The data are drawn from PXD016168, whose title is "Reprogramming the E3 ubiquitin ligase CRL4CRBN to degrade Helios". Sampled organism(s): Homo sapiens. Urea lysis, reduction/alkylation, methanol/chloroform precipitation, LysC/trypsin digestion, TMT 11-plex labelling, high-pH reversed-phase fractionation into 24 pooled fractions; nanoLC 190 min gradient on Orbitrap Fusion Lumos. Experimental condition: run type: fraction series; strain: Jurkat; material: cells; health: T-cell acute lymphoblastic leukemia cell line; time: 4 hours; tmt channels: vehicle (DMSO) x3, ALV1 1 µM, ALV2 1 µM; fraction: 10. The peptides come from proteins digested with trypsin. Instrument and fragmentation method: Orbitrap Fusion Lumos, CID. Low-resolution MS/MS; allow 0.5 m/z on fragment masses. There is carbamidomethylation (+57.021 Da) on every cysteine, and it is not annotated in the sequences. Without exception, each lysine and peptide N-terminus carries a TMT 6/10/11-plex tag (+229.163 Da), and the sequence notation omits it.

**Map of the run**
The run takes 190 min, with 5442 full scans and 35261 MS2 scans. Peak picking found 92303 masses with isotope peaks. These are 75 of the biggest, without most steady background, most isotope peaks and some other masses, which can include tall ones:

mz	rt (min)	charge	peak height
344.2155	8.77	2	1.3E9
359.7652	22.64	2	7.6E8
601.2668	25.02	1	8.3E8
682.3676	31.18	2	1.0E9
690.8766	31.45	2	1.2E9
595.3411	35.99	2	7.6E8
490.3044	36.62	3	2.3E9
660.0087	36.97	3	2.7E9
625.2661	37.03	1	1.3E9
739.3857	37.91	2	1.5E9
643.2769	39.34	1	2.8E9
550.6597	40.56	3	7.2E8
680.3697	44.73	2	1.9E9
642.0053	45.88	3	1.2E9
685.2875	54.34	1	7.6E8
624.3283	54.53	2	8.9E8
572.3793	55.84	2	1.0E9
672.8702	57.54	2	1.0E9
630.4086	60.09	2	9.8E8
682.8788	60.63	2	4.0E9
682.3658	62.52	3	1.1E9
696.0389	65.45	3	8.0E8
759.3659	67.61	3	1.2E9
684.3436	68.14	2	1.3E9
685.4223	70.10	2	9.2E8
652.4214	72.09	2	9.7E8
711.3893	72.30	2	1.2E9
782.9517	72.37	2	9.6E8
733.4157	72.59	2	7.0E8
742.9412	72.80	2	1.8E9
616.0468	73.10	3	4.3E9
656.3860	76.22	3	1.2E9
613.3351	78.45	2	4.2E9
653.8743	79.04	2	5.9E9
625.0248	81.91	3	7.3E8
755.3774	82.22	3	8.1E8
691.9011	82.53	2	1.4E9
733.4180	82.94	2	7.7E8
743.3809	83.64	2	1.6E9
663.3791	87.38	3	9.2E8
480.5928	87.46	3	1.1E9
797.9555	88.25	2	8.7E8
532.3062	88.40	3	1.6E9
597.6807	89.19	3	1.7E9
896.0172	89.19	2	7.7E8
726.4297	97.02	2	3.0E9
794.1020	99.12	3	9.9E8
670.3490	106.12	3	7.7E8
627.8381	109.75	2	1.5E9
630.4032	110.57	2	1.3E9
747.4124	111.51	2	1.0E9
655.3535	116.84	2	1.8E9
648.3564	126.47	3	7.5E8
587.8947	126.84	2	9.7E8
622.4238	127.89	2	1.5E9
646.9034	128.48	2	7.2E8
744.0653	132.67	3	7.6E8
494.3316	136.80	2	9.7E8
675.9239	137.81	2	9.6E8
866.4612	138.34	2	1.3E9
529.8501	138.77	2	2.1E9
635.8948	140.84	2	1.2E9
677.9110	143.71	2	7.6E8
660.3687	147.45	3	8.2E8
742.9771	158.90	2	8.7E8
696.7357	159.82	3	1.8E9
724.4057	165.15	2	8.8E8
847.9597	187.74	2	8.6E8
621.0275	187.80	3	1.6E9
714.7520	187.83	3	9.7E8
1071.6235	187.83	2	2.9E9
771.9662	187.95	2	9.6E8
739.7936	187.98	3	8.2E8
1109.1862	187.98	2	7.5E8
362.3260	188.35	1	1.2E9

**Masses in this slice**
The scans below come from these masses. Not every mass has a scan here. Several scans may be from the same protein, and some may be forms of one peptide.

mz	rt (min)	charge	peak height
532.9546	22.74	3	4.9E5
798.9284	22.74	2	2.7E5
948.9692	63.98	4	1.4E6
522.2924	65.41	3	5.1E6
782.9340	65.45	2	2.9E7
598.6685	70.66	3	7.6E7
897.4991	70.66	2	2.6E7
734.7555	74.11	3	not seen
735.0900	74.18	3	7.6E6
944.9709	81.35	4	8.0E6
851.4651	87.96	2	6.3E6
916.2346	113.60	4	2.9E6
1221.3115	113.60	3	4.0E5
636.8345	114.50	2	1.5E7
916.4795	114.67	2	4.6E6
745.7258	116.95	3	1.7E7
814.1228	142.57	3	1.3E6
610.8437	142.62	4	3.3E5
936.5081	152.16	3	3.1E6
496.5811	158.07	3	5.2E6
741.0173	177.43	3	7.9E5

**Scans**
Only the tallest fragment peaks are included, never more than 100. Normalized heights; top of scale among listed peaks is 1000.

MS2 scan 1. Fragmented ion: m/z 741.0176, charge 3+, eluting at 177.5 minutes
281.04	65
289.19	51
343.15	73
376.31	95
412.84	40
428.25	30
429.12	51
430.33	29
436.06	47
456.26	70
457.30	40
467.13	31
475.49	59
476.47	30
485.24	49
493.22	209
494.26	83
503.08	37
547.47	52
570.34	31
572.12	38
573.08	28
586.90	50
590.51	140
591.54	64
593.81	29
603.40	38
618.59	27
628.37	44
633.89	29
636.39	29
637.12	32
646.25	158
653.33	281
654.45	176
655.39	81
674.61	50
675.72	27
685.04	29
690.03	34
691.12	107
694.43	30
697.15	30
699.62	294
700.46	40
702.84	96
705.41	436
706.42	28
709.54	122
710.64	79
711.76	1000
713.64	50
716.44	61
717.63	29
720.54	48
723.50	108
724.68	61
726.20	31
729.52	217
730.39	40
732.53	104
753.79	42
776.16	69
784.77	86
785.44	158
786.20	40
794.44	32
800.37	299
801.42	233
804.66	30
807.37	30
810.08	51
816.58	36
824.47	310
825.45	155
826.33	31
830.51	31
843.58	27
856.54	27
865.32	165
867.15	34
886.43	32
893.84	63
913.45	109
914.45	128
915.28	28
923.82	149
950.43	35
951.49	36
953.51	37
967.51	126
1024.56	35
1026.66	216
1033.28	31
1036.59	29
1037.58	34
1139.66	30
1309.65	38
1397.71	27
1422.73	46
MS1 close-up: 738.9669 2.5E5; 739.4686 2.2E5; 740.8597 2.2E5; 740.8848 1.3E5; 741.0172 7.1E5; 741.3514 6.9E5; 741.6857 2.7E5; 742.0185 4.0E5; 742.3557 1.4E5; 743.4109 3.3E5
Candidate: SLCFSPDGSQLFCGFNR
Confidence: 99%
Marked peaks: b11++ 711.76; b5 824.47; y6 800.37; y12++ 699.62; y5 653.33; y4 493.22; b13++ 865.32; b5 M+1 825.45; y7 913.45; b11-H2O++ or b11-NH3++ 702.84; b12++ 784.77; y4 M+1 494.26; y14++ 816.58; b7 1036.59; y12 1397.71

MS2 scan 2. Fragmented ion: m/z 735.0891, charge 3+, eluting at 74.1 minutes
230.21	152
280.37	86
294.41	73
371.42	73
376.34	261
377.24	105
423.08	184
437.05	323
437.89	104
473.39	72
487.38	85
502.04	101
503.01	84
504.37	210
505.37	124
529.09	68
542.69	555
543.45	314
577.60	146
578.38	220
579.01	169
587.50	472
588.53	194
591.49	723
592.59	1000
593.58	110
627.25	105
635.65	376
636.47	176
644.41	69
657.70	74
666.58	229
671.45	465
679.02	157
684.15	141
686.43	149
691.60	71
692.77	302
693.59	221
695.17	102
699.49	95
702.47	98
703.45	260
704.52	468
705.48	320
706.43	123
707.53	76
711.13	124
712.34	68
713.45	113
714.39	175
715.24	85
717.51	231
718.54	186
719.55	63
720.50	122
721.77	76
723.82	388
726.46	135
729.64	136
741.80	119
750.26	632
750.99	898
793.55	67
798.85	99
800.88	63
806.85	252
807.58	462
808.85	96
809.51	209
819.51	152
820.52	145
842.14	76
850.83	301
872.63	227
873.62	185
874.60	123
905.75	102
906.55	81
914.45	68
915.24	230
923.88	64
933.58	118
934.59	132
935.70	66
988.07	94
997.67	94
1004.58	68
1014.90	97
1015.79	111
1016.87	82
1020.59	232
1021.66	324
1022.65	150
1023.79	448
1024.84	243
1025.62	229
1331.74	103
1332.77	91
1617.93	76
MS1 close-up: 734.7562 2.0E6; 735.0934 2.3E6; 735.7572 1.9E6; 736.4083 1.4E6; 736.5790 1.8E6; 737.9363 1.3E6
Candidate: KPGMPN[+0.9840]VSNDLSQK
Confidence: 85%
Marked peaks: b7++ 592.59; y3 591.49; b10++ 750.26; b6++ 542.69; b1 587.50; y4 704.52; b8++ 635.65; b4++ 437.05; b9++ 692.77; b12++ 850.83; y1 376.34; b11++ 806.85; y7 1020.59; y10++ or b2-H2O 666.58; b4 872.63; y2 504.37; b1 M+1 588.53; y5 819.51; b9-H2O++ 684.15; y6 933.58; y10 1331.74; b13-H2O++ 905.75; y13++ 808.85; y10 M+1 1332.77; y2-NH3 487.38; b3++ 371.42; b1++ 294.41; b13++ 914.45

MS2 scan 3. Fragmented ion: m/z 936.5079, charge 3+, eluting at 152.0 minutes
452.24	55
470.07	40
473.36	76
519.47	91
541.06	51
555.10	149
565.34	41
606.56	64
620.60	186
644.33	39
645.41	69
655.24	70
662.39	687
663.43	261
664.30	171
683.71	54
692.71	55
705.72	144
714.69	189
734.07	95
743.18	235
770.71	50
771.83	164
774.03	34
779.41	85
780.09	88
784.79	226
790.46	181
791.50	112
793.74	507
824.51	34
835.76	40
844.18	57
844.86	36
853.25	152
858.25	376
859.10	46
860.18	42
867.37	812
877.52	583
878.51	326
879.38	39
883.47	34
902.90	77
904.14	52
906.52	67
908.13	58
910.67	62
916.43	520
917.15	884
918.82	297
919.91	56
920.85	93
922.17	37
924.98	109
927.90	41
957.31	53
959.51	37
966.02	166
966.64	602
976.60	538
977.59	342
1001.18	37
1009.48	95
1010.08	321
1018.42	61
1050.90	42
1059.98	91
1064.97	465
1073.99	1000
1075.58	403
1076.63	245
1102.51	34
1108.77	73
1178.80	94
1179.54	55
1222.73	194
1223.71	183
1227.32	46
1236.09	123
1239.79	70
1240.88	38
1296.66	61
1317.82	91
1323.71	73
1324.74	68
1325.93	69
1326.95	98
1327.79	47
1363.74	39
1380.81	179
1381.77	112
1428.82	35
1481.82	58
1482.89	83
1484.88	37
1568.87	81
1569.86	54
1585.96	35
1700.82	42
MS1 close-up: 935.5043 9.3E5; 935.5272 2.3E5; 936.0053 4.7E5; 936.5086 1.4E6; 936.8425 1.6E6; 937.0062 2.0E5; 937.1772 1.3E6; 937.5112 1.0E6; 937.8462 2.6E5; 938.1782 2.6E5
Candidate: SLRPSPVAAMSTGTFVVSQPLNYR
Confidence: 99%
Marked peaks: b19++ 1073.99; b15++ or b6 867.37; y5 662.39; b7 966.64; y7 877.52; y8 976.60; b16++ 916.43; b14++ or y22+++ 793.74; y9 1075.58; b15-H2O++ 858.25; y8 M+1 977.59; y7 M+1 878.51; y5 M+1 663.43; y9 M+1 1076.63; b13++ 743.18; y10 1222.73; b12++ 714.69; b10++ 620.60; y10 M+1 1223.71; y6 790.46; y12 1380.81; b17++ 966.02; b9++ 555.10; b22++ 1236.09; y12 M+1 1381.77; y6 M+1 791.50; b18++ 1009.48; b13-H2O++ 734.07; b21++ 1178.80; b8++ 519.47; y14 1568.87; b9 1108.77; y11 1323.71; b10 1239.79; y5-NH3 645.41; y11 M+1 1324.74; y13 1481.82; y3 452.24; y14 M+1 1569.86; y4 565.34; y12-NH3 1363.74; b10 M+1 1240.88; y8-NH3 959.51; b13 1484.88; b14 1585.96

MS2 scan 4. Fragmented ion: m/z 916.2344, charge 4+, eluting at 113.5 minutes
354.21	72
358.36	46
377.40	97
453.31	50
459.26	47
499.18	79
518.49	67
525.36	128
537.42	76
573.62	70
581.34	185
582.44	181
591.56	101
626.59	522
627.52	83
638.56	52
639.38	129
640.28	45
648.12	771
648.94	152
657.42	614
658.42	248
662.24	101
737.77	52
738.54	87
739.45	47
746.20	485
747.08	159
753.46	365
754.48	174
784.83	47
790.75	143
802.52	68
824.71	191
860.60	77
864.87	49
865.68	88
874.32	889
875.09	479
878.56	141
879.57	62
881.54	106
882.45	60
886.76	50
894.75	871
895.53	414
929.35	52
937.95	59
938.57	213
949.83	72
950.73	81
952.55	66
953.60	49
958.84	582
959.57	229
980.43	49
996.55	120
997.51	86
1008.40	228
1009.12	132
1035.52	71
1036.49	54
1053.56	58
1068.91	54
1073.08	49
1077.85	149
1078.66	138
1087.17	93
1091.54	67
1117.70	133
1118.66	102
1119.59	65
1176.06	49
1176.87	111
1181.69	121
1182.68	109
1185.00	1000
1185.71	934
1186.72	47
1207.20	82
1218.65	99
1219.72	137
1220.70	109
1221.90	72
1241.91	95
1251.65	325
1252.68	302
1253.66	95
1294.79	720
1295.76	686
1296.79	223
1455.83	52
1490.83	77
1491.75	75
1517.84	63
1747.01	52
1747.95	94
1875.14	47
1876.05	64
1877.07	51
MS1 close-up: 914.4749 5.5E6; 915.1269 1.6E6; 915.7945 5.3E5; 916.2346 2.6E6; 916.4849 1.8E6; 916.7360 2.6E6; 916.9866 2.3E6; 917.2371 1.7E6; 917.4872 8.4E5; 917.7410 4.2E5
Candidate: QTPTPPTTQLPQQVQPSLPAAPSADQPQQQPR
Confidence: 99%
Marked peaks: y22++ 1185.00; y17++ 894.75; b10++ 648.12; b10 1294.79; b10 M+1 1295.76; b4 657.42; y18++ 958.84; y11++ 626.59; y14++ 746.20; y6 753.46; y11 1251.65; y11 M+1 1252.68; b4 M+1 658.42; y19++ 1008.40; b13++ 824.71; b18-H2O++ 1077.85; b4-H2O or y5-NH3 639.38; b9 1181.69; y8 996.55; b9 M+1 1182.68; y7 881.54; b9++ 591.56; y6++ 377.40; y8 M+1 997.51; y14 1490.83; y14 M+1 1491.75; b8-H2O 1035.52; y15++ 802.52; b7 952.55; b15 M+1 1876.05; y7 M+1 882.45; b8 1053.56; b14 1747.01; b7 M+1 953.60; b15 1875.14; b2 459.26; b1 358.36

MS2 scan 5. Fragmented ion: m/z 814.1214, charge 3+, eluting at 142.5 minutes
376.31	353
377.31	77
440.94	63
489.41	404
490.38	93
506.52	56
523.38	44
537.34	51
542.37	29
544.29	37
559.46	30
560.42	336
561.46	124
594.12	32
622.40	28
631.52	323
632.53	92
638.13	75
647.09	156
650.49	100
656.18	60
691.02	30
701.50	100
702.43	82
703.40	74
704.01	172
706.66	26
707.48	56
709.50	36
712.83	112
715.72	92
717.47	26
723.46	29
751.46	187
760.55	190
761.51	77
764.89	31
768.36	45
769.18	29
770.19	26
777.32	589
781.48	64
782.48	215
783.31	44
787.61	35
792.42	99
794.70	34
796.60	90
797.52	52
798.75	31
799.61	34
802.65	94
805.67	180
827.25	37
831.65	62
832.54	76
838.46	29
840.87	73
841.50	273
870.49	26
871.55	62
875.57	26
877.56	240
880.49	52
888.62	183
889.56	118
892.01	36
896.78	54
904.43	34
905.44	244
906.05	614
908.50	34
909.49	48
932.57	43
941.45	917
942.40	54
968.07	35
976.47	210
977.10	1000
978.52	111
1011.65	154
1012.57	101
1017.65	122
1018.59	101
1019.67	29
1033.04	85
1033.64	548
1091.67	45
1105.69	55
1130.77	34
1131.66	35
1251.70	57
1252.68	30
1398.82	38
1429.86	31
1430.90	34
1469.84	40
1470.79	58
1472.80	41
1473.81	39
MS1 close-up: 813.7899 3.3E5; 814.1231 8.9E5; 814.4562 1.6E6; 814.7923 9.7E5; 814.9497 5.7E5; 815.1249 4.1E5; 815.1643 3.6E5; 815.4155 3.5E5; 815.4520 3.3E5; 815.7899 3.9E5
Candidate: VLAHTEMPTTLEGAEAAIK
Confidence: 99%
Marked peaks: b16++ 941.45; b12++ 777.32; y2 489.41; y1 376.31; y3 560.42; y4 631.52; b15++ 905.44; b17++ 976.47; y5 760.55; b5 751.46; y7 888.62; b13++ 805.67; b10-H2O++ 647.09; b7 1011.65; y3 M+1 561.46; y8 1017.65; y7 M+1 889.56; b11++ 712.83; b7 M+1 1012.57; y8 M+1 1018.59; b4 650.49; y2 M+1 490.38; y12++ 715.72; y4 M+1 632.53; b13-H2O++ 796.60; b18++ 1033.04; y1 M+1 377.31; y5 M+1 761.51; y6 831.65; y7-NH3 871.55; b6 880.49; y12 M+1 1430.90; y9 1130.77; y12 1429.86

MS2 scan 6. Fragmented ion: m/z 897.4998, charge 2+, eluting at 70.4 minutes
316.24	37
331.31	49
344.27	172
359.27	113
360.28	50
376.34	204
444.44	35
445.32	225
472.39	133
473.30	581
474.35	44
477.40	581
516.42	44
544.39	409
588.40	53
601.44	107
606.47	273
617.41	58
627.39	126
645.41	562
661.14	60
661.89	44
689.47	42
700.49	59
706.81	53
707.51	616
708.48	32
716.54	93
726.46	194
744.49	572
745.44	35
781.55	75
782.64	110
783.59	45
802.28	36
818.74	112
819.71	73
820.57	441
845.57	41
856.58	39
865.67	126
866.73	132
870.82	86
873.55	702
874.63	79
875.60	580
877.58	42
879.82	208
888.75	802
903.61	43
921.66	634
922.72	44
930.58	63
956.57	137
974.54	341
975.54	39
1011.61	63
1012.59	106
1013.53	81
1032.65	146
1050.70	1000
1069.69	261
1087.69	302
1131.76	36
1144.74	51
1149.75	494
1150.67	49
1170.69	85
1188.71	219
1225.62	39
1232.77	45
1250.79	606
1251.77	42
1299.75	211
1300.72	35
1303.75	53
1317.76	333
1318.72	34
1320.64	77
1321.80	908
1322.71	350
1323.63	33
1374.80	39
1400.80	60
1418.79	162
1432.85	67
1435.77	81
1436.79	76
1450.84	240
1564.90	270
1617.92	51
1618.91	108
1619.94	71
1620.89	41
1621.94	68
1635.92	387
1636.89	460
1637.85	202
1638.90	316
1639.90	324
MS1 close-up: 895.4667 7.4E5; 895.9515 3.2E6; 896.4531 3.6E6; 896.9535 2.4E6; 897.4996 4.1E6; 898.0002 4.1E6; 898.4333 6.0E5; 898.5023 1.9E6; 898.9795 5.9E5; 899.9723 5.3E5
Candidate: NEATVETLTETK
Confidence: 99%
Marked peaks: y7 1050.70; y10 1321.80; precursor-H2O++ 888.75; b6 873.55; y6 921.66; y4 707.51; y9 1250.79; b2 473.30; y2 477.40; b5 744.49; b4 645.41; y8 1149.75; y5 820.57; b3 544.39; y10 M+1 1322.71; b7 974.54; b10 1317.76; b8 1087.69; y3 606.47; b8-H2O 1069.69; y11 1450.84; a2 445.32; b9 1188.71; b10-H2O 1299.75; y1 376.34; b5-H2O 726.46; b1 344.27; b11 1418.79; y7-H2O 1032.65; b7-H2O 956.57; b4-H2O 627.39; y1-NH3 359.27; a5 716.54; b9-H2O 1170.69; b6 M+1 874.63; y11-H2O 1432.85; b11-H2O 1400.80; a4 617.41; y10-H2O 1303.75; y3-H2O 588.40; y8 M+1 1150.67; y9-H2O 1232.77; y6 M+1 922.72; b2 M+1 474.35; a3 516.42; y6-H2O 903.61; y9 M+1 1251.77; y4-H2O 689.47; a6 845.57; b7 M+1 975.54; b6-NH3 856.58; a1 316.24; y8-H2O 1131.76; b5 M+1 745.44; b10 M+1 1318.72; y4 M+1 708.48

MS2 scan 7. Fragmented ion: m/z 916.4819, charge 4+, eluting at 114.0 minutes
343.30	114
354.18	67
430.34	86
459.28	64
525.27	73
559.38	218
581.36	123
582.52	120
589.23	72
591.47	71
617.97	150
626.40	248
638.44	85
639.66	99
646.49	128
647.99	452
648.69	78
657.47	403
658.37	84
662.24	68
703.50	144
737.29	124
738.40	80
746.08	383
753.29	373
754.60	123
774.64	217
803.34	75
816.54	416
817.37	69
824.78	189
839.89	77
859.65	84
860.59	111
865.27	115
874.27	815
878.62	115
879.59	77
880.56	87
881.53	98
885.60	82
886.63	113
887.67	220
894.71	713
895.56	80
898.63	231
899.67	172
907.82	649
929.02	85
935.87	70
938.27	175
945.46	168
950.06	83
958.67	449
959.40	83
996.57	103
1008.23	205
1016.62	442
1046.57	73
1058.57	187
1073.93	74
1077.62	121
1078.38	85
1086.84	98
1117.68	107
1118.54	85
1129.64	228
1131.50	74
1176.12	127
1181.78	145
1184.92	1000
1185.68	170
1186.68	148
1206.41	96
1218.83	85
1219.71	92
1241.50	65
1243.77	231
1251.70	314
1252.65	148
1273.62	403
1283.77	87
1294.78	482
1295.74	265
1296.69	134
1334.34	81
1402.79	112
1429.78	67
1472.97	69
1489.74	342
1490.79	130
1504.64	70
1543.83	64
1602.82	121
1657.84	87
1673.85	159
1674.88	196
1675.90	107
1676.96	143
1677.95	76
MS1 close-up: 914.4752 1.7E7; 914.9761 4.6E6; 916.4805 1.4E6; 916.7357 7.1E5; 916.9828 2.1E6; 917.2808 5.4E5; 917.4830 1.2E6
Candidate: QTPTPPTTQLPQQ[+0.9840]VQPSLPAAPSADQPQQQPR
Confidence: 30%
Also possible: QTPTPPTTQLPQ[+0.9840]QVQPSLPAAPSADQPQQQPR, probability 30%; QTPTPPTTQLPQQVQ[+0.9840]PSLPAAPSADQPQQQPR, probability 10%; QTPTPPTTQLPQQVQPSLPAAPSADQPQQQPR via the M+1 peak, probability 5%
Marked peaks (top candidate): y22++ 1184.92; y17++ 894.71; b10 1294.78; b10++ 647.99; y18++ 958.67; b4 657.47; y14++ 746.08; y6 753.29; y11 1251.70; b10 M+1 1295.74; y11++ 626.40; y19++ 1008.23; y11 M+1 1252.65; b9 1181.78; b5 754.60; y30++ 1602.82; y8 996.57; y7 881.53; y5-H2O 638.44; b4 M+1 658.37; b24++ 1334.34; b9++ 591.47; b27++ 1504.64; y14-H2O 1472.97; y23++ 1241.50; b2 459.28

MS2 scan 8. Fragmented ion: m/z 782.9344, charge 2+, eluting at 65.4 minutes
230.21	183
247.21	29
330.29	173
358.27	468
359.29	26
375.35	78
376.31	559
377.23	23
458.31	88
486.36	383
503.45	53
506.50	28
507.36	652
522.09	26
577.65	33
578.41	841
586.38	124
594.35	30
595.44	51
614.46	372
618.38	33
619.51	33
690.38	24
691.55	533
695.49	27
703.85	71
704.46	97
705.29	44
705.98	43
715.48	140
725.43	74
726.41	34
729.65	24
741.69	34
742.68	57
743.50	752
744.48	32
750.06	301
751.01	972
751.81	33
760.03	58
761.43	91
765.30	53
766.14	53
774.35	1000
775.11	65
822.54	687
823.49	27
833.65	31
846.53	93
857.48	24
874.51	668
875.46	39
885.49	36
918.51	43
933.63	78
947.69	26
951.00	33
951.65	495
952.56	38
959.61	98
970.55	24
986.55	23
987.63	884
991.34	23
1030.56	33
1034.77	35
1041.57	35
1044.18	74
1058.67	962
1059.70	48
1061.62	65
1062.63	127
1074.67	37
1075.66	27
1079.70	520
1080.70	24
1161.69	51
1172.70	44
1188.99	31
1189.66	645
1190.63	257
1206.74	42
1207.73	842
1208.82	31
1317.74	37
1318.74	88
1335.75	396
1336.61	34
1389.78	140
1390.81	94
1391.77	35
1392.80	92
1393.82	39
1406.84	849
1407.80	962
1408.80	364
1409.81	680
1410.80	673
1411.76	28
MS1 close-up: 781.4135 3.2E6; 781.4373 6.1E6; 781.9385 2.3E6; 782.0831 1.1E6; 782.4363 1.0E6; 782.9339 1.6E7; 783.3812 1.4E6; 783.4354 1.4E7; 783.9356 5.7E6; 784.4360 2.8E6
Candidate: QQQEMLAMK
Confidence: 99%
Marked peaks: precursor-H2O++ 774.35; b7 1058.67; b6 987.63; y8 1207.73; y3 578.41; b4 743.50; y5 822.54; b5 874.51; y2 507.36; b8 1189.66; y1 376.31; y4 691.55; y7 1079.70; y6 951.65; b1 358.27; b2 486.36; b3 614.46; b8 M+1 1190.63; a1 330.29; a4 715.48; y7-NH3 1062.63; a3 586.38; a6 959.61; a5 846.53; a2 458.31; y6-H2O 933.63; b4-H2O 725.43; y7-H2O 1061.62; a8 1161.69; b7 M+1 1059.70; b8-NH3 1172.70; b5 M+1 875.46; y6 M+1 952.56; b7-NH3 1041.57; b4 M+1 744.48; y8 M+1 1208.82; y5 M+1 823.49; b5-NH3 857.48; b6-NH3 970.55; y7 M+1 1080.70; y1 M+1 377.23

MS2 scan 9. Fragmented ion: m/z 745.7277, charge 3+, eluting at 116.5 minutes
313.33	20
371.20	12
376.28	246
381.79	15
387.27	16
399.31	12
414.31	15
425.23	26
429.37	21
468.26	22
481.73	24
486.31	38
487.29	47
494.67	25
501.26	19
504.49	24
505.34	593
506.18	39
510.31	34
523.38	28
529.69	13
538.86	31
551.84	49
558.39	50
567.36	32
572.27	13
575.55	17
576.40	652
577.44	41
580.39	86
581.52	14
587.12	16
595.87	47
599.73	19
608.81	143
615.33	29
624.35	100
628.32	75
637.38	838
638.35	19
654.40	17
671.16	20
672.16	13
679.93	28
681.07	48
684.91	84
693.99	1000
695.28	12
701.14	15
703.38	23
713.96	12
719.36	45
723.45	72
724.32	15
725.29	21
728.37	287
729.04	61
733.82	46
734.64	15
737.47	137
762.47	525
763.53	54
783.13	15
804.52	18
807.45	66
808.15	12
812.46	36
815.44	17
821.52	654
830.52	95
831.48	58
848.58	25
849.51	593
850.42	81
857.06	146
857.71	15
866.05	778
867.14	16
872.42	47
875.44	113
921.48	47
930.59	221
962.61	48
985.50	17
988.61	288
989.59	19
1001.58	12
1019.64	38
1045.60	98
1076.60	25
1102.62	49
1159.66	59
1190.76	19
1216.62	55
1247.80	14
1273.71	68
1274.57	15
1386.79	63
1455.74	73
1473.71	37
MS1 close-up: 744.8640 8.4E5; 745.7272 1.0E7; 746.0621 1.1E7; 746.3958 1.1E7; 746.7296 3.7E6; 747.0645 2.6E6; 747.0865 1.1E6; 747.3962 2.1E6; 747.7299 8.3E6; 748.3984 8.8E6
Candidate: PSSSDTALGGGGGLSWAEK
Confidence: 98%
Marked peaks: b14++ 693.99; b13++ 637.38; b17++ 866.05; b16-H2O++ 821.52; y3 576.40; y2 505.34; y5 849.51; y4 762.47; b8 988.61; b15-H2O++ 728.37; y1 376.28; b18++ 930.59; b17-H2O++ 857.06; b12++ 608.81; b15++ 737.47; b7 875.44; y11++ 624.35; b9 1045.60; b16++ 830.52; b11++ 580.39; b14-H2O++ 684.91; y5 M+1 850.42; b13-H2O++ 628.32; b15-H2O 1455.74; b13 1273.71; b14 1386.79; b11 1159.66; b12 1216.62; y4 M+1 763.53; b10++ 551.84; b10 1102.62; y12++ 681.07; y6 962.61; b18-H2O++ 921.48; y10++ 595.87; y2-H2O 487.29; y3 M+1 577.44; y2 M+1 506.18; y7 1019.64; b15 1473.71; y7++ 510.31; y9++ 567.36; y8++ 538.86; b9++ 523.38; y5++ 425.23; y8 1076.60; b5 703.38; b8 M+1 989.59; b13 M+1 1274.57

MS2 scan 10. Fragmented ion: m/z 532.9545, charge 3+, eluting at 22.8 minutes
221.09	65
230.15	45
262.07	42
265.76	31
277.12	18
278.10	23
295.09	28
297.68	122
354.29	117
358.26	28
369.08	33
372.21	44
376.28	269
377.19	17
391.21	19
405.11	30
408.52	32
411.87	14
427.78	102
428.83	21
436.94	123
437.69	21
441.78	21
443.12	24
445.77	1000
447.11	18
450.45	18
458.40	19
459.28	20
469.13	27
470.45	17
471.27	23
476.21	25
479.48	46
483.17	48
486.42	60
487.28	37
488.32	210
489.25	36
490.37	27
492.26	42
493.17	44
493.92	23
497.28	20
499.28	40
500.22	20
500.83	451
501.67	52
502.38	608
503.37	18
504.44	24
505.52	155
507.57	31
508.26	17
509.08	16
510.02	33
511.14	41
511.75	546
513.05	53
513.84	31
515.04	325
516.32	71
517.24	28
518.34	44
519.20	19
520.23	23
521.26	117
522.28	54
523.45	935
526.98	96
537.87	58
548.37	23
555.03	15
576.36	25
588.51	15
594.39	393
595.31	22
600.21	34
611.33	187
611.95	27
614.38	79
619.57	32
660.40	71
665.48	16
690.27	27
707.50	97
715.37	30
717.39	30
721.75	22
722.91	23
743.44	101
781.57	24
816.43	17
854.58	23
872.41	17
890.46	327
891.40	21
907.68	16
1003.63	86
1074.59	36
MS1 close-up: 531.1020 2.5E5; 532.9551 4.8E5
Compared with scan 8, this peptide measures about 31.99 Da heavier. Shared peaks include that scan's b2, b3, b4 and y1. Shifted by that mass: that scan's y5 to 854.58.
Candidate: QQQEM[+15.9949]LAM[+15.9949]K
Confidence: 99%
Marked peaks: b5++ 445.77; y2 523.45; b6++ 502.38; y3 594.39; b5 890.46; y1 376.28; b8++ or y8-H2O++ 611.33; b5-H2O++ 436.94; y3++ 297.68; y4++ 354.29; y5++ 427.78; b4 743.44; y4 707.50; precursor-H2O+++ 526.98; b6 1003.63; b3 614.38; b2 486.42; y6++ 492.26; b7 1074.59; y3-H2O 576.36; y5 854.58; y3 M+1 595.31; b5 M+1 891.40; y1 M+1 377.19

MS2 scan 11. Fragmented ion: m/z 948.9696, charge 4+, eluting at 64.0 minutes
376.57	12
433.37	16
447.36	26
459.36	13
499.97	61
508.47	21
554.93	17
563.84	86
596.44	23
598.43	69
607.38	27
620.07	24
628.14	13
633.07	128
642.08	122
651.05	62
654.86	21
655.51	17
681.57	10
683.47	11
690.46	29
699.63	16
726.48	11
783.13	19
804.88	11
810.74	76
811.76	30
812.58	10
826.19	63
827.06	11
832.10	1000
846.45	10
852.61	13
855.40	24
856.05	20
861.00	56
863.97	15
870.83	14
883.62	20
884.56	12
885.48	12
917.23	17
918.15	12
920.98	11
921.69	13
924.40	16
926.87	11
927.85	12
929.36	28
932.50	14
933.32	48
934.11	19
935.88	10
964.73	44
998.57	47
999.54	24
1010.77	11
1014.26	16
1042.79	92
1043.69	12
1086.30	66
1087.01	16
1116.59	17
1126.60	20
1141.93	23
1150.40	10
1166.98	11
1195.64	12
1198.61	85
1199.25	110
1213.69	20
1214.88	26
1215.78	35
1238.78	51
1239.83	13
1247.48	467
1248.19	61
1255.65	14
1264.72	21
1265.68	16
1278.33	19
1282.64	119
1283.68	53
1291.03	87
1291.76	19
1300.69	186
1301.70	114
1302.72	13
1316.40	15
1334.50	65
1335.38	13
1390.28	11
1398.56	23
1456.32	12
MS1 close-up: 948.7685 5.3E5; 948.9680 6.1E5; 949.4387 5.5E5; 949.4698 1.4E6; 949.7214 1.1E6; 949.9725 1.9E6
Candidate: TQHSSLDQSSPPQSGVSTSYNHPVLGM[+15.9949]YDAK
Confidence: 99%
Marked peaks: y21+++ 832.10; y21++ 1247.48; b10 1300.69; b10-H2O++ 642.08; b10-H2O 1282.64; b10 M+1 1301.70; y17++ or y7 1042.79; y22++ 1291.03; b8++ 563.84; y20++ 1198.61; y18++ 1086.30; y23++ 1334.50; b10++ 651.05; b7++ 499.97; y22+++ 861.00; y9 1238.78; b7 998.57; y15++ 964.73; y6 929.36; b9++ 607.38; y2 447.36; y9++ 620.07; b7 M+1 999.54; y24++ 1398.56; b3 596.44; b9 1213.69; y9 M+1 1239.83

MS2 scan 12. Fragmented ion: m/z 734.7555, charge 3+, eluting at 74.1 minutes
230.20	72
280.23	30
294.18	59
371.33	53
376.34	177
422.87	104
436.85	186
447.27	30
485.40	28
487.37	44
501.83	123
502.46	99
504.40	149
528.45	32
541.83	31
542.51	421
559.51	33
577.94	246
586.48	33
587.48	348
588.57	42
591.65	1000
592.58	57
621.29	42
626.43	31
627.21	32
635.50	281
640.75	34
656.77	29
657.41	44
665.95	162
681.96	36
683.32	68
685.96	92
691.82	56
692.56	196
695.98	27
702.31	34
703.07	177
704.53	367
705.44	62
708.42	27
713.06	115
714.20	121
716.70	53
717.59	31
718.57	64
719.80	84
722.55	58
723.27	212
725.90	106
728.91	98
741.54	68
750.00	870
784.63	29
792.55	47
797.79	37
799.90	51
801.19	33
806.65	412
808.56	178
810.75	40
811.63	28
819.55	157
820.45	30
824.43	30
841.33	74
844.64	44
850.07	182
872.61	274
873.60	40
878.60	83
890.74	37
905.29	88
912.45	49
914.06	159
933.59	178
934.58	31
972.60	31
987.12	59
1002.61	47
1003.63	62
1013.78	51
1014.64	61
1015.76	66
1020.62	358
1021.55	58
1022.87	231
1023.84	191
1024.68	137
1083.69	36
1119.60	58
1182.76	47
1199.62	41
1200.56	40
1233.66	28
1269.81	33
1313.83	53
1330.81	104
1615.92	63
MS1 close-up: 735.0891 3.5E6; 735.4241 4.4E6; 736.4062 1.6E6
Compared with scan 2, this peptide measures about 1.00 Da lighter. Recurring here: scan 2's b13++, y1, y2, y4, y5, y6, y7 and y13++.
Candidate: KPGMPNVSNDLSQK
Confidence: 99%
Marked peaks: b7++ or y3 591.65; b10++ 750.00; b6++ 542.51; b11++ 806.65; y4 704.53; y7 1020.62; b1 587.48; b8++ 635.50; b4 872.61; b9++ 692.56; b4++ 436.85; b12++ 850.07; y6 933.59; y13++ 808.56; y1 376.34; y10++ 665.95; b13++ 914.06; y5 819.55; y2 504.40; y7-H2O++ 501.83; y10 1330.81; precursor-H2O+++ 728.91; b13-H2O++ 905.29; b3 741.54; y13 1615.92; y7-NH3 1003.63; y4 M+1 705.44; y8 1119.60; y7 M+1 1021.55; b3++ 371.33; y7-H2O 1002.61; b7 1182.76; a4 844.64; y2-NH3 487.37; b1 M+1 588.57; b4 M+1 873.60; b6 1083.69; b8 1269.81; a1 559.51; y6 M+1 934.58; y5 M+1 820.45; y9 1233.66; b5++ 485.40

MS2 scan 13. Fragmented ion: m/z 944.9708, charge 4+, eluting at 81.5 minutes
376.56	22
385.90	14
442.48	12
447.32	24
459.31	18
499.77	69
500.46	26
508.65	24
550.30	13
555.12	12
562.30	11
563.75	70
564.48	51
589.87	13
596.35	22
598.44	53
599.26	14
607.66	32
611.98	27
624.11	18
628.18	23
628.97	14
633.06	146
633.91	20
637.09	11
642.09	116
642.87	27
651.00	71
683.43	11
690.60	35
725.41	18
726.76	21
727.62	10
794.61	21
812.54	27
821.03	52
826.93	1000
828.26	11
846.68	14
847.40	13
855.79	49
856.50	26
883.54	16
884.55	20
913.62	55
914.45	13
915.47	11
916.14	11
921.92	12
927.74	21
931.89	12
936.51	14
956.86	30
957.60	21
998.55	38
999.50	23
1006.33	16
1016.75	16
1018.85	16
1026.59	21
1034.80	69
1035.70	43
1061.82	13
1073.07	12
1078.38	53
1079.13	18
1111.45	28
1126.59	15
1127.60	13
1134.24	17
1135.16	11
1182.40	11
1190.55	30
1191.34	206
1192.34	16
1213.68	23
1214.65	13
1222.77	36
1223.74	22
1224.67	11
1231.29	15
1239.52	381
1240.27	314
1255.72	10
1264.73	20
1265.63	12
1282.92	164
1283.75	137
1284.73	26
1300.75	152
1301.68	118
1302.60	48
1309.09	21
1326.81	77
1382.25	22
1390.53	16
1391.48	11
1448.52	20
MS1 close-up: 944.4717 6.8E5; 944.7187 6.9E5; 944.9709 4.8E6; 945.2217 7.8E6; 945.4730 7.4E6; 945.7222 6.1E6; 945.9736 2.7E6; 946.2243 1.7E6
Against scan 11, this peptide measures about 16.00 Da lighter. The peaks in common include that scan's b3, b7, b9, b10, b10++ and y2. Moved by the same mass, divided by the ion's charge: that scan's y6 to 913.62, y9 to 1222.77, y9++ to 611.98, y15++ to 956.86, y18++ to 1078.38.
Candidate: TQHSSLDQSSPPQSGVSTSYNHPVLGMYDAK
Confidence: 99%
Marked peaks: y21++ 1239.52; y22++ 1282.92; b10 1300.75; b10 M+1 1301.68; b10-H2O++ 642.09; b10++ 651.00; y17++ 1034.80; y6 913.62; y18++ 1078.38; b7 998.55; y9 1222.77; y15++ 956.86; y9++ 611.98; y5 856.50; y2 447.32; b9 1213.68; b7 M+1 999.50; y9 M+1 1223.74; b3 596.35; y7 1026.59; y6 M+1 914.45; b9 M+1 1214.65

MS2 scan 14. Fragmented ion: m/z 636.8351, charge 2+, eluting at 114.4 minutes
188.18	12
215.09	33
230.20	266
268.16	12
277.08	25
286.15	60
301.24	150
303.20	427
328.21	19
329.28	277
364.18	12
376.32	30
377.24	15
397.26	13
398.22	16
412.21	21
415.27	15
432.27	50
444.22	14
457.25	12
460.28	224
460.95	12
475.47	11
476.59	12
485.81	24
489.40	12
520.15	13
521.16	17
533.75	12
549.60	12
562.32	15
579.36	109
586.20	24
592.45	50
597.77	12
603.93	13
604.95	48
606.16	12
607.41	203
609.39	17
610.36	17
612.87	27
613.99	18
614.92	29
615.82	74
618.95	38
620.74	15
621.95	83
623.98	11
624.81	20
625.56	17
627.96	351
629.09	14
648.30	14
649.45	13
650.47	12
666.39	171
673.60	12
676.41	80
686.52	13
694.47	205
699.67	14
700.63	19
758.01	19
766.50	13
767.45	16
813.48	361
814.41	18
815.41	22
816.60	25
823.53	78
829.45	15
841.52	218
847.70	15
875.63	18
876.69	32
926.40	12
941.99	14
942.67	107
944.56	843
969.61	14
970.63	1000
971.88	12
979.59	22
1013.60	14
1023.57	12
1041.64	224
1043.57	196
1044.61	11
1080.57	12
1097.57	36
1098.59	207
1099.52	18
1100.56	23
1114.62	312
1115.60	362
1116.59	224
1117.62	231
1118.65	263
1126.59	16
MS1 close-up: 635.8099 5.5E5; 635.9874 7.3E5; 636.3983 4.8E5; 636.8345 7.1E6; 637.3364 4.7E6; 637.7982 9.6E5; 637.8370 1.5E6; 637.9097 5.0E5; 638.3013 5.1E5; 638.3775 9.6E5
Candidate: VMFSFEAGR
Confidence: 99%
Marked peaks: b6 970.63; y8 944.56; y3 303.20; y7 813.48; precursor-H2O++ 627.96; b1 329.28; b2 460.28; b7 1041.64; b5 841.52; b8 1098.59; b4 694.47; b3 607.41; y6 666.39; a1 301.24; y5 579.36; b4-H2O 676.41; b5-H2O 823.53; y3-NH3 286.15; y2-NH3 215.09; y7 M+1 814.41; b8 M+1 1099.52

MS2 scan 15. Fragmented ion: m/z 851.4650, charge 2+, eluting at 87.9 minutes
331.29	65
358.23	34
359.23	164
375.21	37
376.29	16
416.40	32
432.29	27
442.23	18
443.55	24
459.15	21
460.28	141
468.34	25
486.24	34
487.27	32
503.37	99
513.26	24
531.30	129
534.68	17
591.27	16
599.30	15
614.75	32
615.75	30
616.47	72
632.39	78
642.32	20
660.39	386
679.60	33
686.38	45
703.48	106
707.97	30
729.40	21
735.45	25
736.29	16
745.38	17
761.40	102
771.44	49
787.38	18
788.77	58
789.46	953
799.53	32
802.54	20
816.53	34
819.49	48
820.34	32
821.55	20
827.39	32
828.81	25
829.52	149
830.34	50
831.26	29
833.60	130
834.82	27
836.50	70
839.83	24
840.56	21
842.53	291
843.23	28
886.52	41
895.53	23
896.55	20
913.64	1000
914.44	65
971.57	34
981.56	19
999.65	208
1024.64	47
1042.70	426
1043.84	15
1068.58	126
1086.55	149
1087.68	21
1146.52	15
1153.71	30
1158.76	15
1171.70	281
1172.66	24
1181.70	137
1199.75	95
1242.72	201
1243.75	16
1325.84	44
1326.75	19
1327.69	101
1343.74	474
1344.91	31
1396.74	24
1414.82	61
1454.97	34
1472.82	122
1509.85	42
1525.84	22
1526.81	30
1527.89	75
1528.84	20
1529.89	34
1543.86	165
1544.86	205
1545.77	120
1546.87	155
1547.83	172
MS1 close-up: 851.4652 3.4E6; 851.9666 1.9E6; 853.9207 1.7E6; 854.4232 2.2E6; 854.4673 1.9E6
Candidate: ETAEEPLSIQSLR
Confidence: 99%
Marked peaks: y8 913.64; b5 789.46; y12 1343.74; y9 1042.70; b4 660.39; precursor-H2O++ 842.53; y10 1171.70; b7 999.65; y11 1242.72; b1 359.23; b8 1086.55; b2 460.28; b9-H2O 1181.70; b3 531.30; b8-H2O 1068.58; y6 703.48; a5 761.40; b10 1327.69; y4 or a3 503.37; b9 1199.75; a4 632.39; b12 1527.89; y5 616.47; a1 331.29; y8 M+1 914.44; b11 1414.82; b5-H2O 771.44; y9-H2O 1024.64; y6-NH3 686.38; y12-H2O 1325.84; b12-H2O 1509.85; b6 886.52; y3 375.21; y7 816.53; y4-NH3 486.24; y3-NH3 358.23; a7 971.57; y7-NH3 799.53; y12 M+1 1344.91; y10-H2O 1153.71; a2 432.29; b3-H2O 513.26; y10 M+1 1172.66; b11-H2O 1396.74; y8-H2O 895.53; b8 M+1 1087.68; b12 M+1 1528.84; b7-H2O 981.56; y11 M+1 1243.75; y9 M+1 1043.84

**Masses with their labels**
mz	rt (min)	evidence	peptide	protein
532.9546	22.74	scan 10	QQQEM[+15.9949]LAM[+15.9949]K	HDAC4
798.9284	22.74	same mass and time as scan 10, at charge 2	QQQEM[+15.9949]LAM[+15.9949]K	HDAC4
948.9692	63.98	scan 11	TQHSSLDQSSPPQSGVSTSYNHPVLGM[+15.9949]YDAK	HDAC4
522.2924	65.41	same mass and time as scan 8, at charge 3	QQQEMLAMK	HDAC4
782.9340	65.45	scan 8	QQQEMLAMK	HDAC4
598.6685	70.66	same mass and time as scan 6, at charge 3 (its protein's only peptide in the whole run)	NEATVETLTETK	DDX24 (rests on one peptide)
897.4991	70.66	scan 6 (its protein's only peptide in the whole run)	NEATVETLTETK	DDX24 (rests on one peptide)
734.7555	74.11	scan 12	KPGMPNVSNDLSQK	EP300
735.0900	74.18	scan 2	KPGMPN[+0.9840]VSNDLSQK	EP300
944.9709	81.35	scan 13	TQHSSLDQSSPPQSGVSTSYNHPVLGMYDAK	HDAC4
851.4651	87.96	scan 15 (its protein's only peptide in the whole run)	ETAEEPLSIQSLR	BBS1 (rests on one peptide)
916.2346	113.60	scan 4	QTPTPPTTQLPQQVQPSLPAAPSADQPQQQPR	EP300
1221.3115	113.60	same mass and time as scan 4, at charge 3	QTPTPPTTQLPQQVQPSLPAAPSADQPQQQPR	EP300
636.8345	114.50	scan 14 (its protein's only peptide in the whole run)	VMFSFEAGR	DOK1 (rests on one peptide)
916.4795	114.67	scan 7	QTPTPPTTQLPQQ[+0.9840]VQPSLPAAPSADQPQQQPR (only a guess)	EP300, if the peptide is right
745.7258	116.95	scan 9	PSSSDTALGGGGGLSWAEK	CDK13
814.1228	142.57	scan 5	VLAHTEMPTTLEGAEAAIK	SPTBN1
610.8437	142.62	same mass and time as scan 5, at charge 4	VLAHTEMPTTLEGAEAAIK	SPTBN1
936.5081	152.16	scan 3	SLRPSPVAAMSTGTFVVSQPLNYR	ALDH9A1
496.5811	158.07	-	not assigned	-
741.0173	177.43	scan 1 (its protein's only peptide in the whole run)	SLCFSPDGSQLFCGFNR	WRAP53 (rests on one peptide)

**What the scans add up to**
- Scans 2, 4 and 12: 2 peptides of Histone acetyltransferase p300 (EP300, Q09472). These scans cover residues 884-915 and 1570-1583 of its 2414 residues. Scan 7 may belong here too.
- Scans 8, 10, 11 and 13: 2 peptides of Histone deacetylase 4 (HDAC4, P56524). These scans cover residues 114-122 and 206-236 of its 1084 residues.